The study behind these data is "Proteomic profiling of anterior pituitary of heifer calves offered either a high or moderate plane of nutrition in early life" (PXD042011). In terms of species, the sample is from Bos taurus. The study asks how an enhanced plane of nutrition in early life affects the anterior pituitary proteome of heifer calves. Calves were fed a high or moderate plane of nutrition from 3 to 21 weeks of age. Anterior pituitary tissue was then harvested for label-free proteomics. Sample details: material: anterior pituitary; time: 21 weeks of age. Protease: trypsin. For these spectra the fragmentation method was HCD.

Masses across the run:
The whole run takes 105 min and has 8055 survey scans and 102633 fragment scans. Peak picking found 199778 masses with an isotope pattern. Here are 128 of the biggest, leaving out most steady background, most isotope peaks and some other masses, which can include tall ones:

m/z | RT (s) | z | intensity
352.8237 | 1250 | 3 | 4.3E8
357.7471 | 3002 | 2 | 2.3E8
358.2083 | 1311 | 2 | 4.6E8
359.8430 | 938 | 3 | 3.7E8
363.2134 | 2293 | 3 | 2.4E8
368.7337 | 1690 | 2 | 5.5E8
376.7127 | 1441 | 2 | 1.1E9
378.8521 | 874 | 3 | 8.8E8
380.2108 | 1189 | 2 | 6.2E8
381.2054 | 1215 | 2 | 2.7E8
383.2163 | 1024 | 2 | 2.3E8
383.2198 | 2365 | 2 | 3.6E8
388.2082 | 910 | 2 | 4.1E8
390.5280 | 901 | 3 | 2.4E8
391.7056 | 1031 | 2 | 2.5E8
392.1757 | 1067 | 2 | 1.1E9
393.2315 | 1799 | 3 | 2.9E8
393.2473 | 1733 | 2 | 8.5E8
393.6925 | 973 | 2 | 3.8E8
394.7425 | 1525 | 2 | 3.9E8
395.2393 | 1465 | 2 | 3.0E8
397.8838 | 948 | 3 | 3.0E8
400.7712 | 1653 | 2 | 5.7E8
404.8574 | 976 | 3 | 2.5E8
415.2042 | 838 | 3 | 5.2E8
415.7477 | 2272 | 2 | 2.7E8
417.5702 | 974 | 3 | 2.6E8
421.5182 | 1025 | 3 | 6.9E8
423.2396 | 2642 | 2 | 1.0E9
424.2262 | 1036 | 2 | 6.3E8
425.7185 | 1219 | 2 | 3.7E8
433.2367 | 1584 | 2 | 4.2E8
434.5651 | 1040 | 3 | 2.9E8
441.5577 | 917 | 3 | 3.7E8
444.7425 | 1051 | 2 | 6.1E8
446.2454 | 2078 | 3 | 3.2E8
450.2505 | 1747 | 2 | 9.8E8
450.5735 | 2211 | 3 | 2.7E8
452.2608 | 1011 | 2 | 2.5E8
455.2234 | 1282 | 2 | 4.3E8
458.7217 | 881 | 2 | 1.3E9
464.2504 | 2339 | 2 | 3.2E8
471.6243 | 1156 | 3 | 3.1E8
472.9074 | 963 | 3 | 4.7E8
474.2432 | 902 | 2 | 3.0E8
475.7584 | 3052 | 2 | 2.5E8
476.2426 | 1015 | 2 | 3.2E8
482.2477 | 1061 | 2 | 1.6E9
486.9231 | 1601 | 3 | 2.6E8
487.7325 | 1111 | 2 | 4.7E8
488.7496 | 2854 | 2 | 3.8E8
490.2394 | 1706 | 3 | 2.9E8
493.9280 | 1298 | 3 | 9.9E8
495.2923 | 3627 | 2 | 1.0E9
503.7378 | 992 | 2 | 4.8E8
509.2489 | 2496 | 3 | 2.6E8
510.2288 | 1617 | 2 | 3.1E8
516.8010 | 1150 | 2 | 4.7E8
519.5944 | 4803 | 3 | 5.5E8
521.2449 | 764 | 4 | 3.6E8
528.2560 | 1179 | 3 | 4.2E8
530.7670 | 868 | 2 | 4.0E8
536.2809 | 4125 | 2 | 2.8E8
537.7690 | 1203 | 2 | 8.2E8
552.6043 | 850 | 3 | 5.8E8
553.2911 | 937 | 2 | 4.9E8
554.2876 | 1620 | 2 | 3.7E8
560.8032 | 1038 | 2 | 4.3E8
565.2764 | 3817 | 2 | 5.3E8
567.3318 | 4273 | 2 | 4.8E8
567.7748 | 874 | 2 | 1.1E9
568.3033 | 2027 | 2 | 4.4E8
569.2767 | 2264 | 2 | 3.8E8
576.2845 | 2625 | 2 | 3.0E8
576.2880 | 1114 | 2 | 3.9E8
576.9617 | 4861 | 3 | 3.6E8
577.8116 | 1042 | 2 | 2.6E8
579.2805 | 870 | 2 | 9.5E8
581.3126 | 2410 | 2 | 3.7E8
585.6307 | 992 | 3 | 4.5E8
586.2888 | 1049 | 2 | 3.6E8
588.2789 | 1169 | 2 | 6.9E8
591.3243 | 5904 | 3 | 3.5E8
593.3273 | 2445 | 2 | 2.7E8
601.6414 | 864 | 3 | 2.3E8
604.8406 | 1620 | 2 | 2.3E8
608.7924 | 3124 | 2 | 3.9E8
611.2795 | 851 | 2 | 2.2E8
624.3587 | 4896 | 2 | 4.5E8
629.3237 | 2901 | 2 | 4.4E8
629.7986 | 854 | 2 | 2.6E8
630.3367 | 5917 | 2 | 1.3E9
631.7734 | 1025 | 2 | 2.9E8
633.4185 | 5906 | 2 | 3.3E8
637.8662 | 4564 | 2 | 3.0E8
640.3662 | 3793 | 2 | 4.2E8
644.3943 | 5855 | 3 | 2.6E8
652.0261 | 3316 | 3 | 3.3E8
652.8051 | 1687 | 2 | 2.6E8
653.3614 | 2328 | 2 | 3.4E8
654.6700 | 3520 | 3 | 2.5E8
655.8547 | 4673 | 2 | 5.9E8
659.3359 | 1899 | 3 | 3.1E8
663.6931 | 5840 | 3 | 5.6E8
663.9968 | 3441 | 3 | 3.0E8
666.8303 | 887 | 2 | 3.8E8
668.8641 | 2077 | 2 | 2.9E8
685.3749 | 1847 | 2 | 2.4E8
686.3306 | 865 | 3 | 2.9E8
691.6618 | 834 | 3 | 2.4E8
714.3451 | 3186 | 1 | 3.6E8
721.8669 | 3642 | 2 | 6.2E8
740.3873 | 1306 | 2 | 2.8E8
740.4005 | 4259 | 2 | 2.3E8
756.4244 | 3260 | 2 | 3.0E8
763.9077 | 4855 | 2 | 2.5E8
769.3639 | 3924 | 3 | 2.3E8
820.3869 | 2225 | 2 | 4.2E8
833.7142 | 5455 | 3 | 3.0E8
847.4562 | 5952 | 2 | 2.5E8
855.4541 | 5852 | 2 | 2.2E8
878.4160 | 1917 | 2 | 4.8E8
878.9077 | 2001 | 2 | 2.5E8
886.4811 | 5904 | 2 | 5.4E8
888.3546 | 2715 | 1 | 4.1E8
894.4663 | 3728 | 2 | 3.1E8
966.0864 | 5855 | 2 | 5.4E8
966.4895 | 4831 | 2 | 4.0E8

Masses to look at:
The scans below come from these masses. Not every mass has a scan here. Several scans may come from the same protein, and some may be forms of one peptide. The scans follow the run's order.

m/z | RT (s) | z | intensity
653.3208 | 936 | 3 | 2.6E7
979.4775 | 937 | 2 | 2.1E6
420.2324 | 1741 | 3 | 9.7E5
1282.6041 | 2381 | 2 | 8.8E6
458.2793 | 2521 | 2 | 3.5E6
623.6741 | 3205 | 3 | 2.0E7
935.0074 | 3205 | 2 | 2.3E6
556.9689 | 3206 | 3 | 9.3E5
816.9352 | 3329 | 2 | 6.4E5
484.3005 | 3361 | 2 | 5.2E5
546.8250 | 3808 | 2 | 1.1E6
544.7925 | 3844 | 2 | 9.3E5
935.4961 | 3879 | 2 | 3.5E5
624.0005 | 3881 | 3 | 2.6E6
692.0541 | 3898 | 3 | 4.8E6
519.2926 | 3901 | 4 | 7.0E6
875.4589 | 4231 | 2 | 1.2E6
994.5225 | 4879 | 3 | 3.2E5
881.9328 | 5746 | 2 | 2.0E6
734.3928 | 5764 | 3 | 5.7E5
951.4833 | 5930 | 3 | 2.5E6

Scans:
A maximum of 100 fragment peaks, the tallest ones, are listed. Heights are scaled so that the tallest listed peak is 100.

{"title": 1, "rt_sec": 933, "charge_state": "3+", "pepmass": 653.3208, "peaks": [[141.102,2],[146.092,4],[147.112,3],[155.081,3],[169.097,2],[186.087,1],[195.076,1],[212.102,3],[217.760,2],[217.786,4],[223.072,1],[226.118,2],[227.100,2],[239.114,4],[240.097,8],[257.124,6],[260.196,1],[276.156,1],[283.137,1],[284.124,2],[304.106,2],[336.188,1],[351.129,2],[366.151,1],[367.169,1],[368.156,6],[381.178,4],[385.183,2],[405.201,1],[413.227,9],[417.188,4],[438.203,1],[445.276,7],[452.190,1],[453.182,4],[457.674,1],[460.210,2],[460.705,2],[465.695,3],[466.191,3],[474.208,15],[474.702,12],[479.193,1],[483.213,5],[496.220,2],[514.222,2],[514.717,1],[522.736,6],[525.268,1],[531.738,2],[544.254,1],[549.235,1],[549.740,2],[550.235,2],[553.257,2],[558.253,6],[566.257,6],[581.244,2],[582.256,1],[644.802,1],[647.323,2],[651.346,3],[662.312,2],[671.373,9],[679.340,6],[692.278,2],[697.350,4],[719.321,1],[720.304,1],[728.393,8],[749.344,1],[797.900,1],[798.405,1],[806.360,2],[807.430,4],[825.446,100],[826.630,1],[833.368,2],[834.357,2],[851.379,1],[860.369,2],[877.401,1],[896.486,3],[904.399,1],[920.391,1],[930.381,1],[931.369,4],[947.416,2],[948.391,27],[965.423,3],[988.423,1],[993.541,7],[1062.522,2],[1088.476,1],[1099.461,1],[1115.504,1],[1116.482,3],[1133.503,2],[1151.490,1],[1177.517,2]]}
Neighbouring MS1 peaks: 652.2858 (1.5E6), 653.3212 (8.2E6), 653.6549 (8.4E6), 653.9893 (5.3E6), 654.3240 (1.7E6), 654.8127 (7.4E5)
Fragment assignments: 147.112 -> y(1) +K | 260.196 -> y(2) +L | 445.276 -> y(4) +GQ | 671.373 -> y(6) +PE | 336.188 -> y(6)²⁺ | 728.393 -> y(7) +G | 825.446 -> y(8) +P | 413.227 -> y(8)²⁺ | 896.486 -> y(9) +A | 993.541 -> y(10) +P | 257.124 -> b(2) +QQ | 385.183 -> b(3) +Q | 851.379 -> b(7) | 965.423 -> b(8) +N | 483.213 -> b(8)²⁺ | 531.738 -> b(9)²⁺ +P | 1133.503 -> b(10) +A | 807.430 -> y(8)-H2O | 239.114 -> b(2)-H2O | 240.097 -> b(2)-NH3 | 367.169 -> b(3)-H2O | 368.156 -> b(3)-NH3 | 496.220 -> b(4)-NH3 | 582.256 -> b(5)-H2O | 719.321 -> b(6)-H2O | 720.304 -> b(6)-NH3 | 833.368 -> b(7)-H2O | 834.357 -> b(7)-NH3 | 417.188 -> b(7)-H2O²⁺ | 947.416 -> b(8)-H2O | 948.391 -> b(8)-NH3 | 474.208 -> b(8)-H2O²⁺ | 474.702 -> b(8)-NH3²⁺ | 522.736 -> b(9)-H2O²⁺ | 1115.504 -> b(10)-H2O | 1116.482 -> b(10)-NH3 | 558.253 -> b(10)-H2O²⁺ | 647.323 -> precursor-H2O³⁺ | 141.102 -> int(PA-CO) | 155.081 -> int(PG) | 169.097 -> int(PA) | 186.087 -> int(GQ) | 212.102 -> int(NP) | 226.118 -> int(APG) | 284.124 -> int(GPE) | 366.151 -> int(HNN) | 381.178 -> int(PGPE) | 453.182 -> int(SHNN) | 525.268 -> int(PEGQL) | 566.257 -> int(PGPEGQ)
Rank 1: QQQQSHNNPAPGPEGQLK (confidence 0.99)
Protein: Nucleobindin-1 (NUCB1, Q0P569)

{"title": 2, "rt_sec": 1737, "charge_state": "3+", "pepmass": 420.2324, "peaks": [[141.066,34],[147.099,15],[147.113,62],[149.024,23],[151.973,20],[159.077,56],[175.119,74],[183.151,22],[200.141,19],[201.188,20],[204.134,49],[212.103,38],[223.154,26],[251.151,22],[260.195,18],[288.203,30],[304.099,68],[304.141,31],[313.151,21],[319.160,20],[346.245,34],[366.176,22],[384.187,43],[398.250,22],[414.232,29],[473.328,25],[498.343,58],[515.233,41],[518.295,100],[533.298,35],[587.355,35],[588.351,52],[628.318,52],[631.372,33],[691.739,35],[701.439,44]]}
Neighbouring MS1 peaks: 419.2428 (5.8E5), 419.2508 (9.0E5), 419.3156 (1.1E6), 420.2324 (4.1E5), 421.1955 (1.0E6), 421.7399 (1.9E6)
Fragment assignments: 147.113 -> y(1) +K | 346.245 -> y(3) +AK | 518.295 -> y(5) +GD | 631.372 -> y(6) +L | 212.103 -> b(2) +PN | 313.151 -> b(3) +T | 384.187 -> b(4) +A | 515.233 -> b(5) +M | 628.318 -> b(6) +L | 366.176 -> b(4)-H2O | 414.232 -> precursor-H2O³⁺
Rank 1: PNTAMLLGDAKK (confidence 0.99)
Protein: NAD(P) transhydrogenase, mitochondrial (NNT, P11024)

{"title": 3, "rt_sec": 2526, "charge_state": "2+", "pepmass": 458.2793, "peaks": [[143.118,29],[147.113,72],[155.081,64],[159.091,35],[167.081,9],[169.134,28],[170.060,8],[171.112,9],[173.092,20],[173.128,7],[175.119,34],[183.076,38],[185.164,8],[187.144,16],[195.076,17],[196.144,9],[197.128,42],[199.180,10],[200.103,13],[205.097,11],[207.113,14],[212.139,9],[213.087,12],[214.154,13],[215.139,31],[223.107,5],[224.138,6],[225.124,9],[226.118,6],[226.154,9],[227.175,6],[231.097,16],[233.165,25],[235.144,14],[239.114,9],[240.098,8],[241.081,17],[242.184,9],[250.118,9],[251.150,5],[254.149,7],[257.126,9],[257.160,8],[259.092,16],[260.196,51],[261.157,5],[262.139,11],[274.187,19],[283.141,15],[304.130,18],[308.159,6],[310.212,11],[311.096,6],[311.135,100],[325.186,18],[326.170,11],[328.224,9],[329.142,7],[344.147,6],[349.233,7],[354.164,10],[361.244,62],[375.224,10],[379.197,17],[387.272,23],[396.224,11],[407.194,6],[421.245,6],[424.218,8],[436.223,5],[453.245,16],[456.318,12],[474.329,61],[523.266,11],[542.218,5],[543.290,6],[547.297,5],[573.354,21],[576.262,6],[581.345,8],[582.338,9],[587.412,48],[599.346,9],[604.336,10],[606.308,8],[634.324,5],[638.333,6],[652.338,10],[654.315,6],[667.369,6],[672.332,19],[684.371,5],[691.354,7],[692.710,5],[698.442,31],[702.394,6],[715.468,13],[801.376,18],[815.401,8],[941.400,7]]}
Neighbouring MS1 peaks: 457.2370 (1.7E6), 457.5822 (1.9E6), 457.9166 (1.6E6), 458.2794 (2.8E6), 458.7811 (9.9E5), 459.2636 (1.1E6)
Fragment assignments: 147.113 -> y(1) +K | 260.196 -> y(2) +L | 361.244 -> y(3) +T | 474.329 -> y(4) +L | 587.412 -> y(5) +I | 715.468 -> y(6) +Q | 329.142 -> b(3) +EAQ | 242.184 -> y(2)-H2O | 456.318 -> y(4)-H2O | 698.442 -> y(6)-NH3 | 349.233 -> y(6)-H2O²⁺ | 183.076 -> b(2)-H2O | 311.135 -> b(3)-H2O | 424.218 -> b(4)-H2O | 173.092 -> a(2) | 310.212 -> int(ILT-H2O) | 328.224 -> int(ILT)
Rank 1: EAQILTLK (confidence 0.99)
Protein: Glycerol-3-phosphate dehydrogenase, mitochondrial (GPD2, A6QLU1)

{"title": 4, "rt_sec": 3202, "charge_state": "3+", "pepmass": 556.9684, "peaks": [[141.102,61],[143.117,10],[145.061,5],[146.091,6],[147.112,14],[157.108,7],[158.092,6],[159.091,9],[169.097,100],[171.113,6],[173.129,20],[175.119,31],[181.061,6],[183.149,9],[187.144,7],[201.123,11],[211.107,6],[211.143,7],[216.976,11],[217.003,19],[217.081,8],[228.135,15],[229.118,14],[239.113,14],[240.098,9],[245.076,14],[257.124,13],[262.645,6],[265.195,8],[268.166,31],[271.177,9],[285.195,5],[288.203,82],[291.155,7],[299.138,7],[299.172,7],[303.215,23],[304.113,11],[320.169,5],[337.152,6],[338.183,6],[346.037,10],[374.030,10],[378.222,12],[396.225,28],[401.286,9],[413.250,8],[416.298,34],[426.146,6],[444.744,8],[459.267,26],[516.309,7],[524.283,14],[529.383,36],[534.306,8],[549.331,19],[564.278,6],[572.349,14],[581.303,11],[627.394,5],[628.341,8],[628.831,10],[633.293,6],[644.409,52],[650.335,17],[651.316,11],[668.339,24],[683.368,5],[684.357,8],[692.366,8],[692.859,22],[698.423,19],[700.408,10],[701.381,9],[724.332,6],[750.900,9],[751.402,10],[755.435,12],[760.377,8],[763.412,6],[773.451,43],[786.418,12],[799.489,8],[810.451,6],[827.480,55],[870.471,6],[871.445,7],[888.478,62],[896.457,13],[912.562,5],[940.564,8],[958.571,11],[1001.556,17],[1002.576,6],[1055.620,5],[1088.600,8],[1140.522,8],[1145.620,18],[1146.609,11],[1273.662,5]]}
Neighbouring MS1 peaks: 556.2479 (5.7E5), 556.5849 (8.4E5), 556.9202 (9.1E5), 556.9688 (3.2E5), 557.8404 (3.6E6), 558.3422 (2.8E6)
Fragment assignments: 147.112 -> y(1) +K | 303.215 -> y(2) +R | 416.298 -> y(3) +I | 529.383 -> y(4) +L | 265.195 -> y(4)²⁺ | 644.409 -> y(5) +D | 773.451 -> y(6) +E | 888.478 -> y(7) +D | 444.744 -> y(7)²⁺ | 1001.556 -> y(8) +L | 1088.600 -> y(9) +S | 1145.620 -> y(10) +G | 1273.662 -> y(11) +Q | 701.381 -> y(12)²⁺ +Q | 750.900 -> y(13)²⁺ +V | 786.418 -> y(14)²⁺ +A | 169.097 -> b(2) +PA | 268.166 -> b(3) +V | 396.225 -> b(4) +Q | 524.283 -> b(5) +Q | 581.303 -> b(6) +G | 668.339 -> b(7) +S | 896.457 -> b(9) +LD | 1140.522 -> b(11) +ED | 627.394 -> y(5)-NH3 | 755.435 -> y(6)-H2O | 378.222 -> y(6)-H2O²⁺ | 870.471 -> y(7)-H2O | 871.445 -> y(7)-NH3 | 628.341 -> y(11)-H2O²⁺ | 628.831 -> y(11)-NH3²⁺ | 692.366 -> y(12)-H2O²⁺ | 692.859 -> y(12)-NH3²⁺ | 564.278 -> b(6)-NH3 | 650.335 -> b(7)-H2O | 651.316 -> b(7)-NH3 | 763.412 -> b(8)-H2O | 141.102 -> a(2) | 143.117 -> int(AV-CO) | 145.061 -> int(GS) | 171.113 -> int(AV) | 173.129 -> int(SL-CO) | 201.123 -> int(SL) | 217.081 -> int(DE-CO) | 228.135 -> int(VQ) | 229.118 -> int(LD) | 245.076 -> int(DE) | 257.124 -> int(QQ) | 299.172 -> int(AVQ) | 751.402 -> y(13)²⁺ iso1
Rank 1: PAVQQGSLDEDLIRK (confidence 0.99)
Protein: Ubiquitin-like modifier-activating enzyme 1 (UBA1, A3KMV5)

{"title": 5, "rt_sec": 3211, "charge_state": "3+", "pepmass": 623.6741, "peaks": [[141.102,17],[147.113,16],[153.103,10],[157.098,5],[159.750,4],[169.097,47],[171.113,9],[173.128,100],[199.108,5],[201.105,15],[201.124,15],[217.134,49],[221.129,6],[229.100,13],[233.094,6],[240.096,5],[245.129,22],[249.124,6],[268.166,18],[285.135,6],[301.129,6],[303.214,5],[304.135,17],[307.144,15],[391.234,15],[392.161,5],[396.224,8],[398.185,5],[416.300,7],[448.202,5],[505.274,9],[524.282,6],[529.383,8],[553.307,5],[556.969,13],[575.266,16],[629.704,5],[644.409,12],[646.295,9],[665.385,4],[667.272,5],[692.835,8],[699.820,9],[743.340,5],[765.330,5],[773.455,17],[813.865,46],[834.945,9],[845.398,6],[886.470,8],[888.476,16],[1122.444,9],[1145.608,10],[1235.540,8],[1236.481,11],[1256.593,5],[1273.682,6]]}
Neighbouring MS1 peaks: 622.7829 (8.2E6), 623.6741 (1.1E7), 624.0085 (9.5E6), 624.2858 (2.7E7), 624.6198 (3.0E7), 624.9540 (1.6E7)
Compared with scan 4, the neutral mass is about 200.12 Da heavier. The two peak together, so the shorter may have broken off the longer in the ion source. The peaks in common include that scan's y(2), y(3), y(4), y(5), y(6), y(7), y(10) and y(11).
Fragment assignments: 147.113 -> y(1) +K | 303.214 -> y(2) +R | 416.300 -> y(3) +I | 529.383 -> y(4) +L | 644.409 -> y(5) +D | 773.455 -> y(6) +E | 888.476 -> y(7) +D | 1145.608 -> y(10) +GSL | 1273.682 -> y(11) +Q | 834.945 -> y(15)²⁺ | 556.969 -> y(15)³⁺ | 201.124 -> b(2) +SL | 173.128 -> a(2) | 268.166 -> int(PAV) | 396.224 -> int(PAVQ) | 524.282 -> int(PAVQQ)
Rank 1: SLPAVQQGSLDEDLIRK (confidence 0.99)
Protein: Ubiquitin-like modifier-activating enzyme 1 (UBA1, A3KMV5)

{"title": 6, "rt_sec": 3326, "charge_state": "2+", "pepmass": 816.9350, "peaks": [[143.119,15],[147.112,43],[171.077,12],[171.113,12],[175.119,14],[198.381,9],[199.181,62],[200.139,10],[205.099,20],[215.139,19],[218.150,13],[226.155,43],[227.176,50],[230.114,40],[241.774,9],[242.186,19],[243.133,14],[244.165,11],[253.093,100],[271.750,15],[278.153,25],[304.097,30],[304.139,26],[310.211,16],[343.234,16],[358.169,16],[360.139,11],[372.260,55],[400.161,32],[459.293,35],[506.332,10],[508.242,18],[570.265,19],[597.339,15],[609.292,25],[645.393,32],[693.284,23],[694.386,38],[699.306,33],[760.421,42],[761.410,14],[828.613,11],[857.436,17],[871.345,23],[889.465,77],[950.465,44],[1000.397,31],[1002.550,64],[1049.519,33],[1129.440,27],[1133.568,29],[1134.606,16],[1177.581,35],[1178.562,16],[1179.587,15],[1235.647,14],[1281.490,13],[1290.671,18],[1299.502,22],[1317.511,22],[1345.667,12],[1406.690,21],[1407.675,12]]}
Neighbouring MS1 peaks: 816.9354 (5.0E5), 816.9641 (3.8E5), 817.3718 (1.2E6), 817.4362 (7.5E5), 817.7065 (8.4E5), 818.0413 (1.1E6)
Fragment assignments: 147.112 -> y(1) +K | 278.153 -> y(2) +M | 508.242 -> y(4) +TE | 609.292 -> y(5) +T | 950.465 -> y(8) +NNL | 1049.519 -> y(9) +V | 1177.581 -> y(10) +Q | 1406.690 -> y(12) +TQ | 227.176 -> b(2) +LL | 310.211 -> b(3)-H2O | 199.181 -> a(2) | 358.169 -> int(TQQ)
Rank 1: LLTQQVNNLTTEMK (confidence 0.99)
Protein: Uveal autoantigen with coiled-coil domains and ankyrin repeats protein (UACA, Q8HYY4)
Probable second peptide in the scan: DHFGLEGDEESTMLEDSVSPKK (3+), giving 253.093 -> b(2) | 372.260 -> y(3) | 400.161 -> b(3) | 459.293 -> y(4) | 570.265 -> b(5) | 645.393 -> y(6) | 699.306 -> b(6) | 760.421 -> y(7) | 889.465 -> y(8) | 1000.397 -> b(9) | 1002.550 -> y(9) | 1129.440 -> b(10) | 1317.511 -> b(12)

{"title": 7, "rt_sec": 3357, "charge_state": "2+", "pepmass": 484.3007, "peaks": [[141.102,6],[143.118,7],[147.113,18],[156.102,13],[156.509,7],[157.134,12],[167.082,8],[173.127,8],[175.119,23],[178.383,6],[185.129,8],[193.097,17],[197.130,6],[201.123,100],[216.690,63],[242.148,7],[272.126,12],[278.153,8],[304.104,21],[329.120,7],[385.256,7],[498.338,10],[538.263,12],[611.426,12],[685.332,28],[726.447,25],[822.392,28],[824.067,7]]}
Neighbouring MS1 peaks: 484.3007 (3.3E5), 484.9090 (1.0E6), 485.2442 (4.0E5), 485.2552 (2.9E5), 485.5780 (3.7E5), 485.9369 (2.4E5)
Fragment assignments: 175.119 -> y(1) +R | 385.256 -> y(3) +LP | 498.338 -> y(4) +L | 611.426 -> y(5) +L | 726.447 -> y(6) +D | 242.148 -> b(2) +IQ
Rank 1: IQDLLLPR (confidence 0.99)
Protein: ADAM metallopeptidase domain 15 (ADAM15, A0A3Q1LJS3)

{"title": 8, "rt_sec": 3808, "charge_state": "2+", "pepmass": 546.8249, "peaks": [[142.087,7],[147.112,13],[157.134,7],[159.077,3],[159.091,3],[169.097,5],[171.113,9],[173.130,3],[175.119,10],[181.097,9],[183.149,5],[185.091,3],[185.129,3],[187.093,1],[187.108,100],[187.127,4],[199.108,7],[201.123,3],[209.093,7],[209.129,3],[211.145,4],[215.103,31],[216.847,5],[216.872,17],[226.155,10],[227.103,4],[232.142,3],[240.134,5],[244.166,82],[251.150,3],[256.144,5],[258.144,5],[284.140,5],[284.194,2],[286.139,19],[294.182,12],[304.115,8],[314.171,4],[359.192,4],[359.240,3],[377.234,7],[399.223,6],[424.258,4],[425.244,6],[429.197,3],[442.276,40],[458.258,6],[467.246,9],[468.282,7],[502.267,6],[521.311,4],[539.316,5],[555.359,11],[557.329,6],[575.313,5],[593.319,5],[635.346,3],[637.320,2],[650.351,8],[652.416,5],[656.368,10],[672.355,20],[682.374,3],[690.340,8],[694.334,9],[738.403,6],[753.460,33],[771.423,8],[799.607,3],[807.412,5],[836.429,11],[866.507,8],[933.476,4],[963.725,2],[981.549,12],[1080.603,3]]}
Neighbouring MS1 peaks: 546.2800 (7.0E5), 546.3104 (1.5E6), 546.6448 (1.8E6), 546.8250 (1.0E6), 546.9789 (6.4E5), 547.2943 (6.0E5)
Fragment assignments: 175.119 -> y(1) +R | 232.142 -> y(2) +G | 442.276 -> y(4) +PL | 555.359 -> y(5) +L | 753.460 -> y(7) +PT | 377.234 -> y(7)²⁺ | 227.103 -> b(2) +EP | 425.244 -> y(4)-NH3 | 209.093 -> b(2)-H2O | 199.108 -> a(2)
Rank 1: EPLPTLPLGR (confidence 0.80)
Protein: Serine protease HTRA2, mitochondrial (HTRA2, A0JNK3), if the peptide is right
Probable second peptide in the scan: DVAIKEPLVDVVDPK (3+), giving 147.112 -> y(1) | 215.103 -> b(2) | 244.166 -> y(2) | 286.139 -> b(3) | 359.192 -> y(3) | 399.223 -> b(4) | 458.258 -> y(4) | 557.329 -> y(5) | 672.355 -> y(6) | 771.423 -> y(7)

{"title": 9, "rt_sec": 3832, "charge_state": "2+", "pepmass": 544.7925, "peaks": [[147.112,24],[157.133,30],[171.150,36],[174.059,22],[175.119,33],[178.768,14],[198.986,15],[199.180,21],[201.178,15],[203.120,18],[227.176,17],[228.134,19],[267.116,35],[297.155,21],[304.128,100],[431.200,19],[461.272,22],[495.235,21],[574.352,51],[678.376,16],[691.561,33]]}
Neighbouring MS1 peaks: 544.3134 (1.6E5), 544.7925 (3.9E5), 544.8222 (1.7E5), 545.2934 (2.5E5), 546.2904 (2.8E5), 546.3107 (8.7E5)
Fragment assignments: 147.112 -> y(1) +K | 461.272 -> y(4) +NTV | 574.352 -> y(5) +I | 174.059 -> b(1) +[Acetyl]-M
Rank 1: [Acetyl]-MQNVINTVK (confidence 0.75)
Protein: Ubiquitin-like-conjugating enzyme ATG3 (ATG3, Q0VCL3), if the peptide is right

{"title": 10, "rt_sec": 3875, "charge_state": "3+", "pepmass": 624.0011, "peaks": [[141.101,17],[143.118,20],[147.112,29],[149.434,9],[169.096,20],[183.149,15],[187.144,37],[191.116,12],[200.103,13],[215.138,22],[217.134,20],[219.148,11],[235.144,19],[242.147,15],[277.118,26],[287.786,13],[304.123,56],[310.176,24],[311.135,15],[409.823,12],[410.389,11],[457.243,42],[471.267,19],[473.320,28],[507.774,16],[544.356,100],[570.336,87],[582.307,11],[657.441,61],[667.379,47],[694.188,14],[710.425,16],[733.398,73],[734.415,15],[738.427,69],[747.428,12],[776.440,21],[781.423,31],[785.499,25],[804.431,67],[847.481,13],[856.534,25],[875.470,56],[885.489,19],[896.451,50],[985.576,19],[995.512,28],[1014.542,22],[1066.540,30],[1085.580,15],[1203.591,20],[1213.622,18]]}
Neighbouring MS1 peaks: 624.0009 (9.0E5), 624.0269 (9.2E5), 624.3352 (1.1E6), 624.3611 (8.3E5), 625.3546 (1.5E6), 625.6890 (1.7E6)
Fragment assignments: 147.112 -> y(1) +K | 310.176 -> y(2) +Y | 457.243 -> y(3) +F | 667.379 -> y(5) +PI | 781.423 -> y(6) +N | 896.451 -> y(7) +D | 995.512 -> y(8) +V | 1066.540 -> y(9) +A | 570.336 -> b(6) | 733.398 -> b(7) +Y | 804.431 -> b(8) +A | 875.470 -> b(9) +A | 1203.591 -> b(12) +VDN | 776.440 -> a(8) | 847.481 -> a(9) | 242.147 -> int(AAV)
Rank 1: RSLGVGYAAVDNPIFYK (confidence 0.99)
Protein: NAD(P) transhydrogenase, mitochondrial (NNT, P11024)

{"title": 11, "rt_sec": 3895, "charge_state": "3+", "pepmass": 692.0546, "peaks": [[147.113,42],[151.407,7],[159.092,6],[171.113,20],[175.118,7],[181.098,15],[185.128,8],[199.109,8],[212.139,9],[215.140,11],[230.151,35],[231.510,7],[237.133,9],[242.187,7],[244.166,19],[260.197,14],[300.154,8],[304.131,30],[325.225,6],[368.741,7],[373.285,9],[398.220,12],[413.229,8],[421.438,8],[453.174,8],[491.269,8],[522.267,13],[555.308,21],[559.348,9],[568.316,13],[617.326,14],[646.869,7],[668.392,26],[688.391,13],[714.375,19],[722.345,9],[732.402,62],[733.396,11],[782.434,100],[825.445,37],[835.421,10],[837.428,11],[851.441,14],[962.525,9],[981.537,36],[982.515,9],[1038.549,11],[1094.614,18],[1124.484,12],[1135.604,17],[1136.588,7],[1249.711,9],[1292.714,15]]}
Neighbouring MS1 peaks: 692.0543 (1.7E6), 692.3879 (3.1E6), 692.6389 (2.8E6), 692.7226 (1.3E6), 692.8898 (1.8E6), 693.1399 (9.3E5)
Fragment assignments: 147.113 -> y(1) +K | 260.197 -> y(2) +L | 373.285 -> y(3) +L | 559.348 -> y(5) +AD | 688.391 -> y(6) +E | 825.445 -> y(7) +H | 413.229 -> y(7)²⁺ | 981.537 -> y(9) +GV | 491.269 -> y(9)²⁺ | 1094.614 -> y(10) +L | 1292.714 -> y(12) +PT | 646.869 -> y(12)²⁺ | 555.308 -> b(5) | 668.392 -> b(6) +L | 782.434 -> b(7) +N | 1249.711 -> b(12) | 851.441 -> b(16)²⁺ | 242.187 -> y(2)-H2O | 962.525 -> b(9)-H2O | 171.113 -> int(LG) | 181.098 -> int(PT-H2O) | 199.109 -> int(PT) | 215.140 -> int(TL) | 237.133 -> int(VH) | 300.154 -> int(ADL) | 453.174 -> int(HEAD)
Rank 1: VRAPMLNPTLGVHEADLLK (confidence 0.99)
Protein: NAD(P) transhydrogenase, mitochondrial (NNT, P11024)

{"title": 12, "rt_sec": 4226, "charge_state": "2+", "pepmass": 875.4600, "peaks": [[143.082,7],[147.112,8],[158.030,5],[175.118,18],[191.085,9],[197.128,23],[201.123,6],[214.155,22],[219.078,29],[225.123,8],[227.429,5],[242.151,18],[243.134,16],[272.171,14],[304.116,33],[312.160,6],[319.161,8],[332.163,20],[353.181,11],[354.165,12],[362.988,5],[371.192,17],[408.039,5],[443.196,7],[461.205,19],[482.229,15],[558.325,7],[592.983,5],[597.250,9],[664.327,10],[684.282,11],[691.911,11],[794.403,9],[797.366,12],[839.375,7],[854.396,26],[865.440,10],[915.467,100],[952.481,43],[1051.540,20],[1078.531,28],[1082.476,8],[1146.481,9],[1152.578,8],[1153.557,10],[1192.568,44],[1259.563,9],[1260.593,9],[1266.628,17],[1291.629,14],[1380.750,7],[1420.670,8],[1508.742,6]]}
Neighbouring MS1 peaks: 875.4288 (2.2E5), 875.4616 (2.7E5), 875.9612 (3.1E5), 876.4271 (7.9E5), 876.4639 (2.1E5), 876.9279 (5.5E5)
Fragment assignments: 175.118 -> y(1) +R | 794.403 -> y(8) | 865.440 -> y(9) +A | 952.481 -> y(10) +S | 1051.540 -> y(11) +V | 1152.578 -> y(12) +T | 1266.628 -> y(13) +N | 1508.742 -> y(15) +EI | 242.151 -> b(2) +QI | 371.192 -> b(3) +E | 225.123 -> b(2)-NH3 | 353.181 -> b(3)-H2O | 354.165 -> b(3)-NH3 | 214.155 -> a(2)
Rank 1: QIEINTVSASFGGLASR (confidence 0.99)
Protein: Glutathione synthetase (GSS, Q5EAC2)
Probable second peptide in the scan: SMLEVNYPMENGIVR (2+), giving 219.078 -> b(2) | 558.325 -> y(5) | 915.467 -> y(8) | 1192.568 -> y(10) | 1291.629 -> y(11) | 1420.670 -> y(12)

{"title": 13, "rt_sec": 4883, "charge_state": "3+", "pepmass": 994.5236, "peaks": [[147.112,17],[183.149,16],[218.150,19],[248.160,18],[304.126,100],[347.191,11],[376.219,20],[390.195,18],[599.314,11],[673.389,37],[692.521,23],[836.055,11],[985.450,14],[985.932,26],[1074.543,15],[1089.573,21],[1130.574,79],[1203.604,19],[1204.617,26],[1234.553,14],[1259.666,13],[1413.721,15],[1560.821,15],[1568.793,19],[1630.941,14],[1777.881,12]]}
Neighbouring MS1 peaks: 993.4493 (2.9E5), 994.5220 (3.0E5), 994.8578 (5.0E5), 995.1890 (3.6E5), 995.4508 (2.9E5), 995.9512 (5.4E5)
Compared with scan 10, this peptide measures about 1111.57 Da heavier. The peaks in common include scan 10's b(12) and y(1). Moved by the same mass: that scan's y(3) to 1568.793 (y(14) here).
Fragment assignments: 147.112 -> y(1) +K | 218.150 -> y(2) +A | 390.195 -> y(4) +GD | 1130.574 -> y(11) | 1568.793 -> y(14) +FYK | 1089.573 -> b(11) | 1203.604 -> b(12) +N | 1413.721 -> b(14) +PI | 1560.821 -> b(15) +F | 248.160 -> b(5)-H2O²⁺ | 1204.617 -> b(12) iso1
Rank 1: RSLGVGYAAVDNPIFYKPNTAMLLGDAK (confidence 0.90)
Protein: NAD(P) transhydrogenase, mitochondrial (NNT, P11024)

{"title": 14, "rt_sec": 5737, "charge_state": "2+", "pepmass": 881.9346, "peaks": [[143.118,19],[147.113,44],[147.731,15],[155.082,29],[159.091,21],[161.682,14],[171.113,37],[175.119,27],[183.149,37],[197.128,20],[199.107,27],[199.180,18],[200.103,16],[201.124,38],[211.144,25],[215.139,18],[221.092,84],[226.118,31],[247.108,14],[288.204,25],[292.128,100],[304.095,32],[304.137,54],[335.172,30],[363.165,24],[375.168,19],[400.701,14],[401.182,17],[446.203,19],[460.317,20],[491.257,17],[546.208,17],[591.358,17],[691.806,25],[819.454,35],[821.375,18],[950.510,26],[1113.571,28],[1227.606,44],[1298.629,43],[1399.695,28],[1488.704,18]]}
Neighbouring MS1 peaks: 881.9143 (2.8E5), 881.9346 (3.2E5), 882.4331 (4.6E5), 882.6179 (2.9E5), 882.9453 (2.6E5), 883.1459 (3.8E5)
Fragment assignments: 147.113 -> y(1) +K | 460.317 -> y(4) +SLL | 591.358 -> y(5) +M | 819.454 -> y(7) +EV | 950.510 -> y(8) +M | 1113.571 -> y(9) +Y | 1227.606 -> y(10) +N | 1298.629 -> y(11) +A | 1399.695 -> y(12) +T | 221.092 -> b(2) +YG | 292.128 -> b(3) +A | 363.165 -> b(4) +A | 446.203 -> b(5)-H2O | 335.172 -> a(4) | 200.103 -> int(GAA) | 201.124 -> int(SL)
Rank 1: YGAATANYMEVMSLLK via the M+1 peak (confidence 0.99)
Protein: Glycerol-3-phosphate dehydrogenase, mitochondrial (GPD2, A6QLU1)

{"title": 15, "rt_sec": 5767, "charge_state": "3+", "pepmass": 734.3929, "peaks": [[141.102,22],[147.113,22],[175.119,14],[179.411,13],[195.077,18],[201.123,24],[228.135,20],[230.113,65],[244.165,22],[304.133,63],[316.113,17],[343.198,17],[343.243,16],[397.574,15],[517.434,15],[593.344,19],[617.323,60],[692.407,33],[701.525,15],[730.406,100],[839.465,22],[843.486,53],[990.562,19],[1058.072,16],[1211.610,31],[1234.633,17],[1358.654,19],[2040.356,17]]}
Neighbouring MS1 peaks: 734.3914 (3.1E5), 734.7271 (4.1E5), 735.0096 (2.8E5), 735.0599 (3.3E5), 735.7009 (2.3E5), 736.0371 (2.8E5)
Fragment assignments: 147.113 -> y(1) +K | 617.323 -> y(5) | 730.406 -> y(6) +L | 843.486 -> y(7) +I | 990.562 -> y(8) +F | 1234.633 -> y(10) +ED | 230.113 -> b(2) +TQ | 343.198 -> b(3) +L | 593.344 -> b(5) +LH | 692.407 -> b(6) +V | 839.465 -> b(7) +F | 1211.610 -> b(10) +QED | 1358.654 -> b(11) +F | 228.135 -> int(LN)
Rank 1: TQLLHVFQEDFILNNLEK (confidence 0.99)
Protein: Dmx like 1 (DMXL1, A0A3Q1NC20)

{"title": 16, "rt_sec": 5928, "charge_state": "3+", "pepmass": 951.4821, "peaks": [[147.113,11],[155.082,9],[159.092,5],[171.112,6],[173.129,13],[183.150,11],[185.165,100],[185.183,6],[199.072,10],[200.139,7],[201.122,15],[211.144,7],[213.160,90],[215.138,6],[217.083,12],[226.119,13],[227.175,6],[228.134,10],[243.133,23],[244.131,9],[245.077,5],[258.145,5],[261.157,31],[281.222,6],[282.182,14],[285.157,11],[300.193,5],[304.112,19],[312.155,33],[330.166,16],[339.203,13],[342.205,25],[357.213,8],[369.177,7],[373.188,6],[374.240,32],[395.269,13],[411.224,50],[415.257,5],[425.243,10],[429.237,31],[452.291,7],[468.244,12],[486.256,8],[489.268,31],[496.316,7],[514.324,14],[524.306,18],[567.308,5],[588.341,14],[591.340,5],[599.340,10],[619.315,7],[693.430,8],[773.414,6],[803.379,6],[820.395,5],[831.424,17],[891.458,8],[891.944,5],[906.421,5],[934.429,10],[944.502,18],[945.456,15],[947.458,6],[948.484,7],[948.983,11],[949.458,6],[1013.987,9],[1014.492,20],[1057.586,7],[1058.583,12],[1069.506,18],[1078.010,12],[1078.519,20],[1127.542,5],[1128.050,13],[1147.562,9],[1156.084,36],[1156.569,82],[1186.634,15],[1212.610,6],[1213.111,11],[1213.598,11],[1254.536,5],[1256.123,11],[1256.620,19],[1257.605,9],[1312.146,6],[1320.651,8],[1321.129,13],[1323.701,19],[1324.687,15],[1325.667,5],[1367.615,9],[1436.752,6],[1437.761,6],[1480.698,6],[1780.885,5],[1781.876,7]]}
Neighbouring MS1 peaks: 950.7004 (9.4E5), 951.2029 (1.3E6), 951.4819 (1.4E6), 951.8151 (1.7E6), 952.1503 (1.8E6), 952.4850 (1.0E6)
Fragment assignments: 147.113 -> y(1) +K | 261.157 -> y(2) +N | 374.240 -> y(3) +L | 489.268 -> y(4) +D | 588.341 -> y(5) +V | 831.424 -> y(7) +NE | 944.502 -> y(8) +L | 1057.586 -> y(9) +I | 1186.634 -> y(10) +E | 1323.701 -> y(11) +H | 1436.752 -> y(12) +L | 1780.885 -> y(15) +ENT | 948.484 -> y(16)²⁺ +D | 1013.987 -> y(17)²⁺ +M | 1078.010 -> y(18)²⁺ +Q | 1127.542 -> y(19)²⁺ +V | 1156.084 -> y(20)²⁺ +G | 1212.610 -> y(21)²⁺ +I | 1256.123 -> y(22)²⁺ +S | 1320.651 -> y(23)²⁺ +E | 213.160 -> b(2) +VL | 342.205 -> b(3) +E | 429.237 -> b(4) +S | 599.340 -> b(6) +IG | 244.131 -> y(2)-NH3 | 357.213 -> y(3)-NH3 | 1069.506 -> y(18)-NH3²⁺ | 1147.562 -> y(20)-NH3²⁺ | 1312.146 -> y(23)-NH3²⁺ | 411.224 -> b(4)-H2O | 524.306 -> b(5)-H2O | 185.165 -> a(2) | 171.112 -> int(IG) | 173.129 -> int(SI-CO) | 199.072 -> int(ES-H2O) | 200.139 -> int(VQ-CO) | 201.122 -> int(SI) | 215.138 -> int(TL) | 217.083 -> int(ES) | 227.175 -> int(IL) | 228.134 -> int(VQ) | 243.133 -> int(LE) | 245.077 -> int(DE) | 258.145 -> int(SIG) | 285.157 -> int(GVQ) | 312.155 -> int(LES-H2O) | 330.166 -> int(LES) | 948.983 -> y(16)²⁺ iso1 | 1014.492 -> y(17)²⁺ iso1 | 1078.519 -> y(18)²⁺ iso1 | 1128.050 -> y(19)²⁺ iso1 | 1213.111 -> y(21)²⁺ iso1 | 1256.620 -> y(22)²⁺ iso1 | 1437.761 -> y(12) iso1 | 1781.876 -> y(15) iso1
Rank 1: VLESIGVQMDENTLHEILNEVDLNK (confidence 0.99)
Protein: Glycerol-3-phosphate dehydrogenase, mitochondrial (GPD2, A6QLU1)

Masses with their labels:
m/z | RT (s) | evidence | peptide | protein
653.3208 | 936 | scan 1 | QQQQSHNNPAPGPEGQLK | NUCB1
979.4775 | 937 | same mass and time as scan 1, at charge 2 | QQQQSHNNPAPGPEGQLK | NUCB1
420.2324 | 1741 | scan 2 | PNTAMLLGDAKK | NNT
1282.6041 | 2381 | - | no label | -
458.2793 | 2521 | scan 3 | EAQILTLK | GPD2
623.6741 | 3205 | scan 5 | SLPAVQQGSLDEDLIRK | UBA1
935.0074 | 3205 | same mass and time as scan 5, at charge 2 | SLPAVQQGSLDEDLIRK | UBA1
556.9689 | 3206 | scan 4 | PAVQQGSLDEDLIRK | UBA1
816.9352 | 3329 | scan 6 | LLTQQVNNLTTEMK | UACA
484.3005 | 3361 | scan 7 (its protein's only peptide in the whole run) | IQDLLLPR | ADAM15 (rests on one peptide)
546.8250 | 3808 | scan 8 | EPLPTLPLGR (uncertain) | HTRA2, if the peptide is right
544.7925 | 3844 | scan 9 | [Acetyl]-MQNVINTVK (uncertain) | ATG3, if the peptide is right
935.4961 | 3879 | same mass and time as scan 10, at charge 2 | RSLGVGYAAVDNPIFYK | NNT
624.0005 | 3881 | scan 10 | RSLGVGYAAVDNPIFYK | NNT
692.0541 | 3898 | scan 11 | VRAPMLNPTLGVHEADLLK | NNT
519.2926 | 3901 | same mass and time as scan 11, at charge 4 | VRAPMLNPTLGVHEADLLK | NNT
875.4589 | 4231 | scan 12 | QIEINTVSASFGGLASR | GSS
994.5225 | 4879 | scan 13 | RSLGVGYAAVDNPIFYKPNTAMLLGDAK | NNT
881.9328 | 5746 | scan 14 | YGAATANYMEVMSLLK via the M+1 peak | GPD2
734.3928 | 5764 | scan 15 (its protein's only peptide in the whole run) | TQLLHVFQEDFILNNLEK | DMXL1 (rests on one peptide)
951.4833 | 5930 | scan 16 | VLESIGVQMDENTLHEILNEVDLNK | GPD2

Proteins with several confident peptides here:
- Scans 2, 10, 11 and 13: 4 peptides of NAD(P) transhydrogenase, mitochondrial (NNT, P11024). These scans cover residues 128-146 and 1043-1071 of its 1086 residues.
- Scans 3, 14 and 16: 3 peptides of Glycerol-3-phosphate dehydrogenase, mitochondrial (GPD2, A6QLU1). These scans cover residues 58-65, 239-254 and 651-675 of its 727 residues.
- Scans 4 and 5: 2 peptides of Ubiquitin-like modifier-activating enzyme 1 (UBA1, A3KMV5). These scans cover residues 369-385 of its 1058 residues.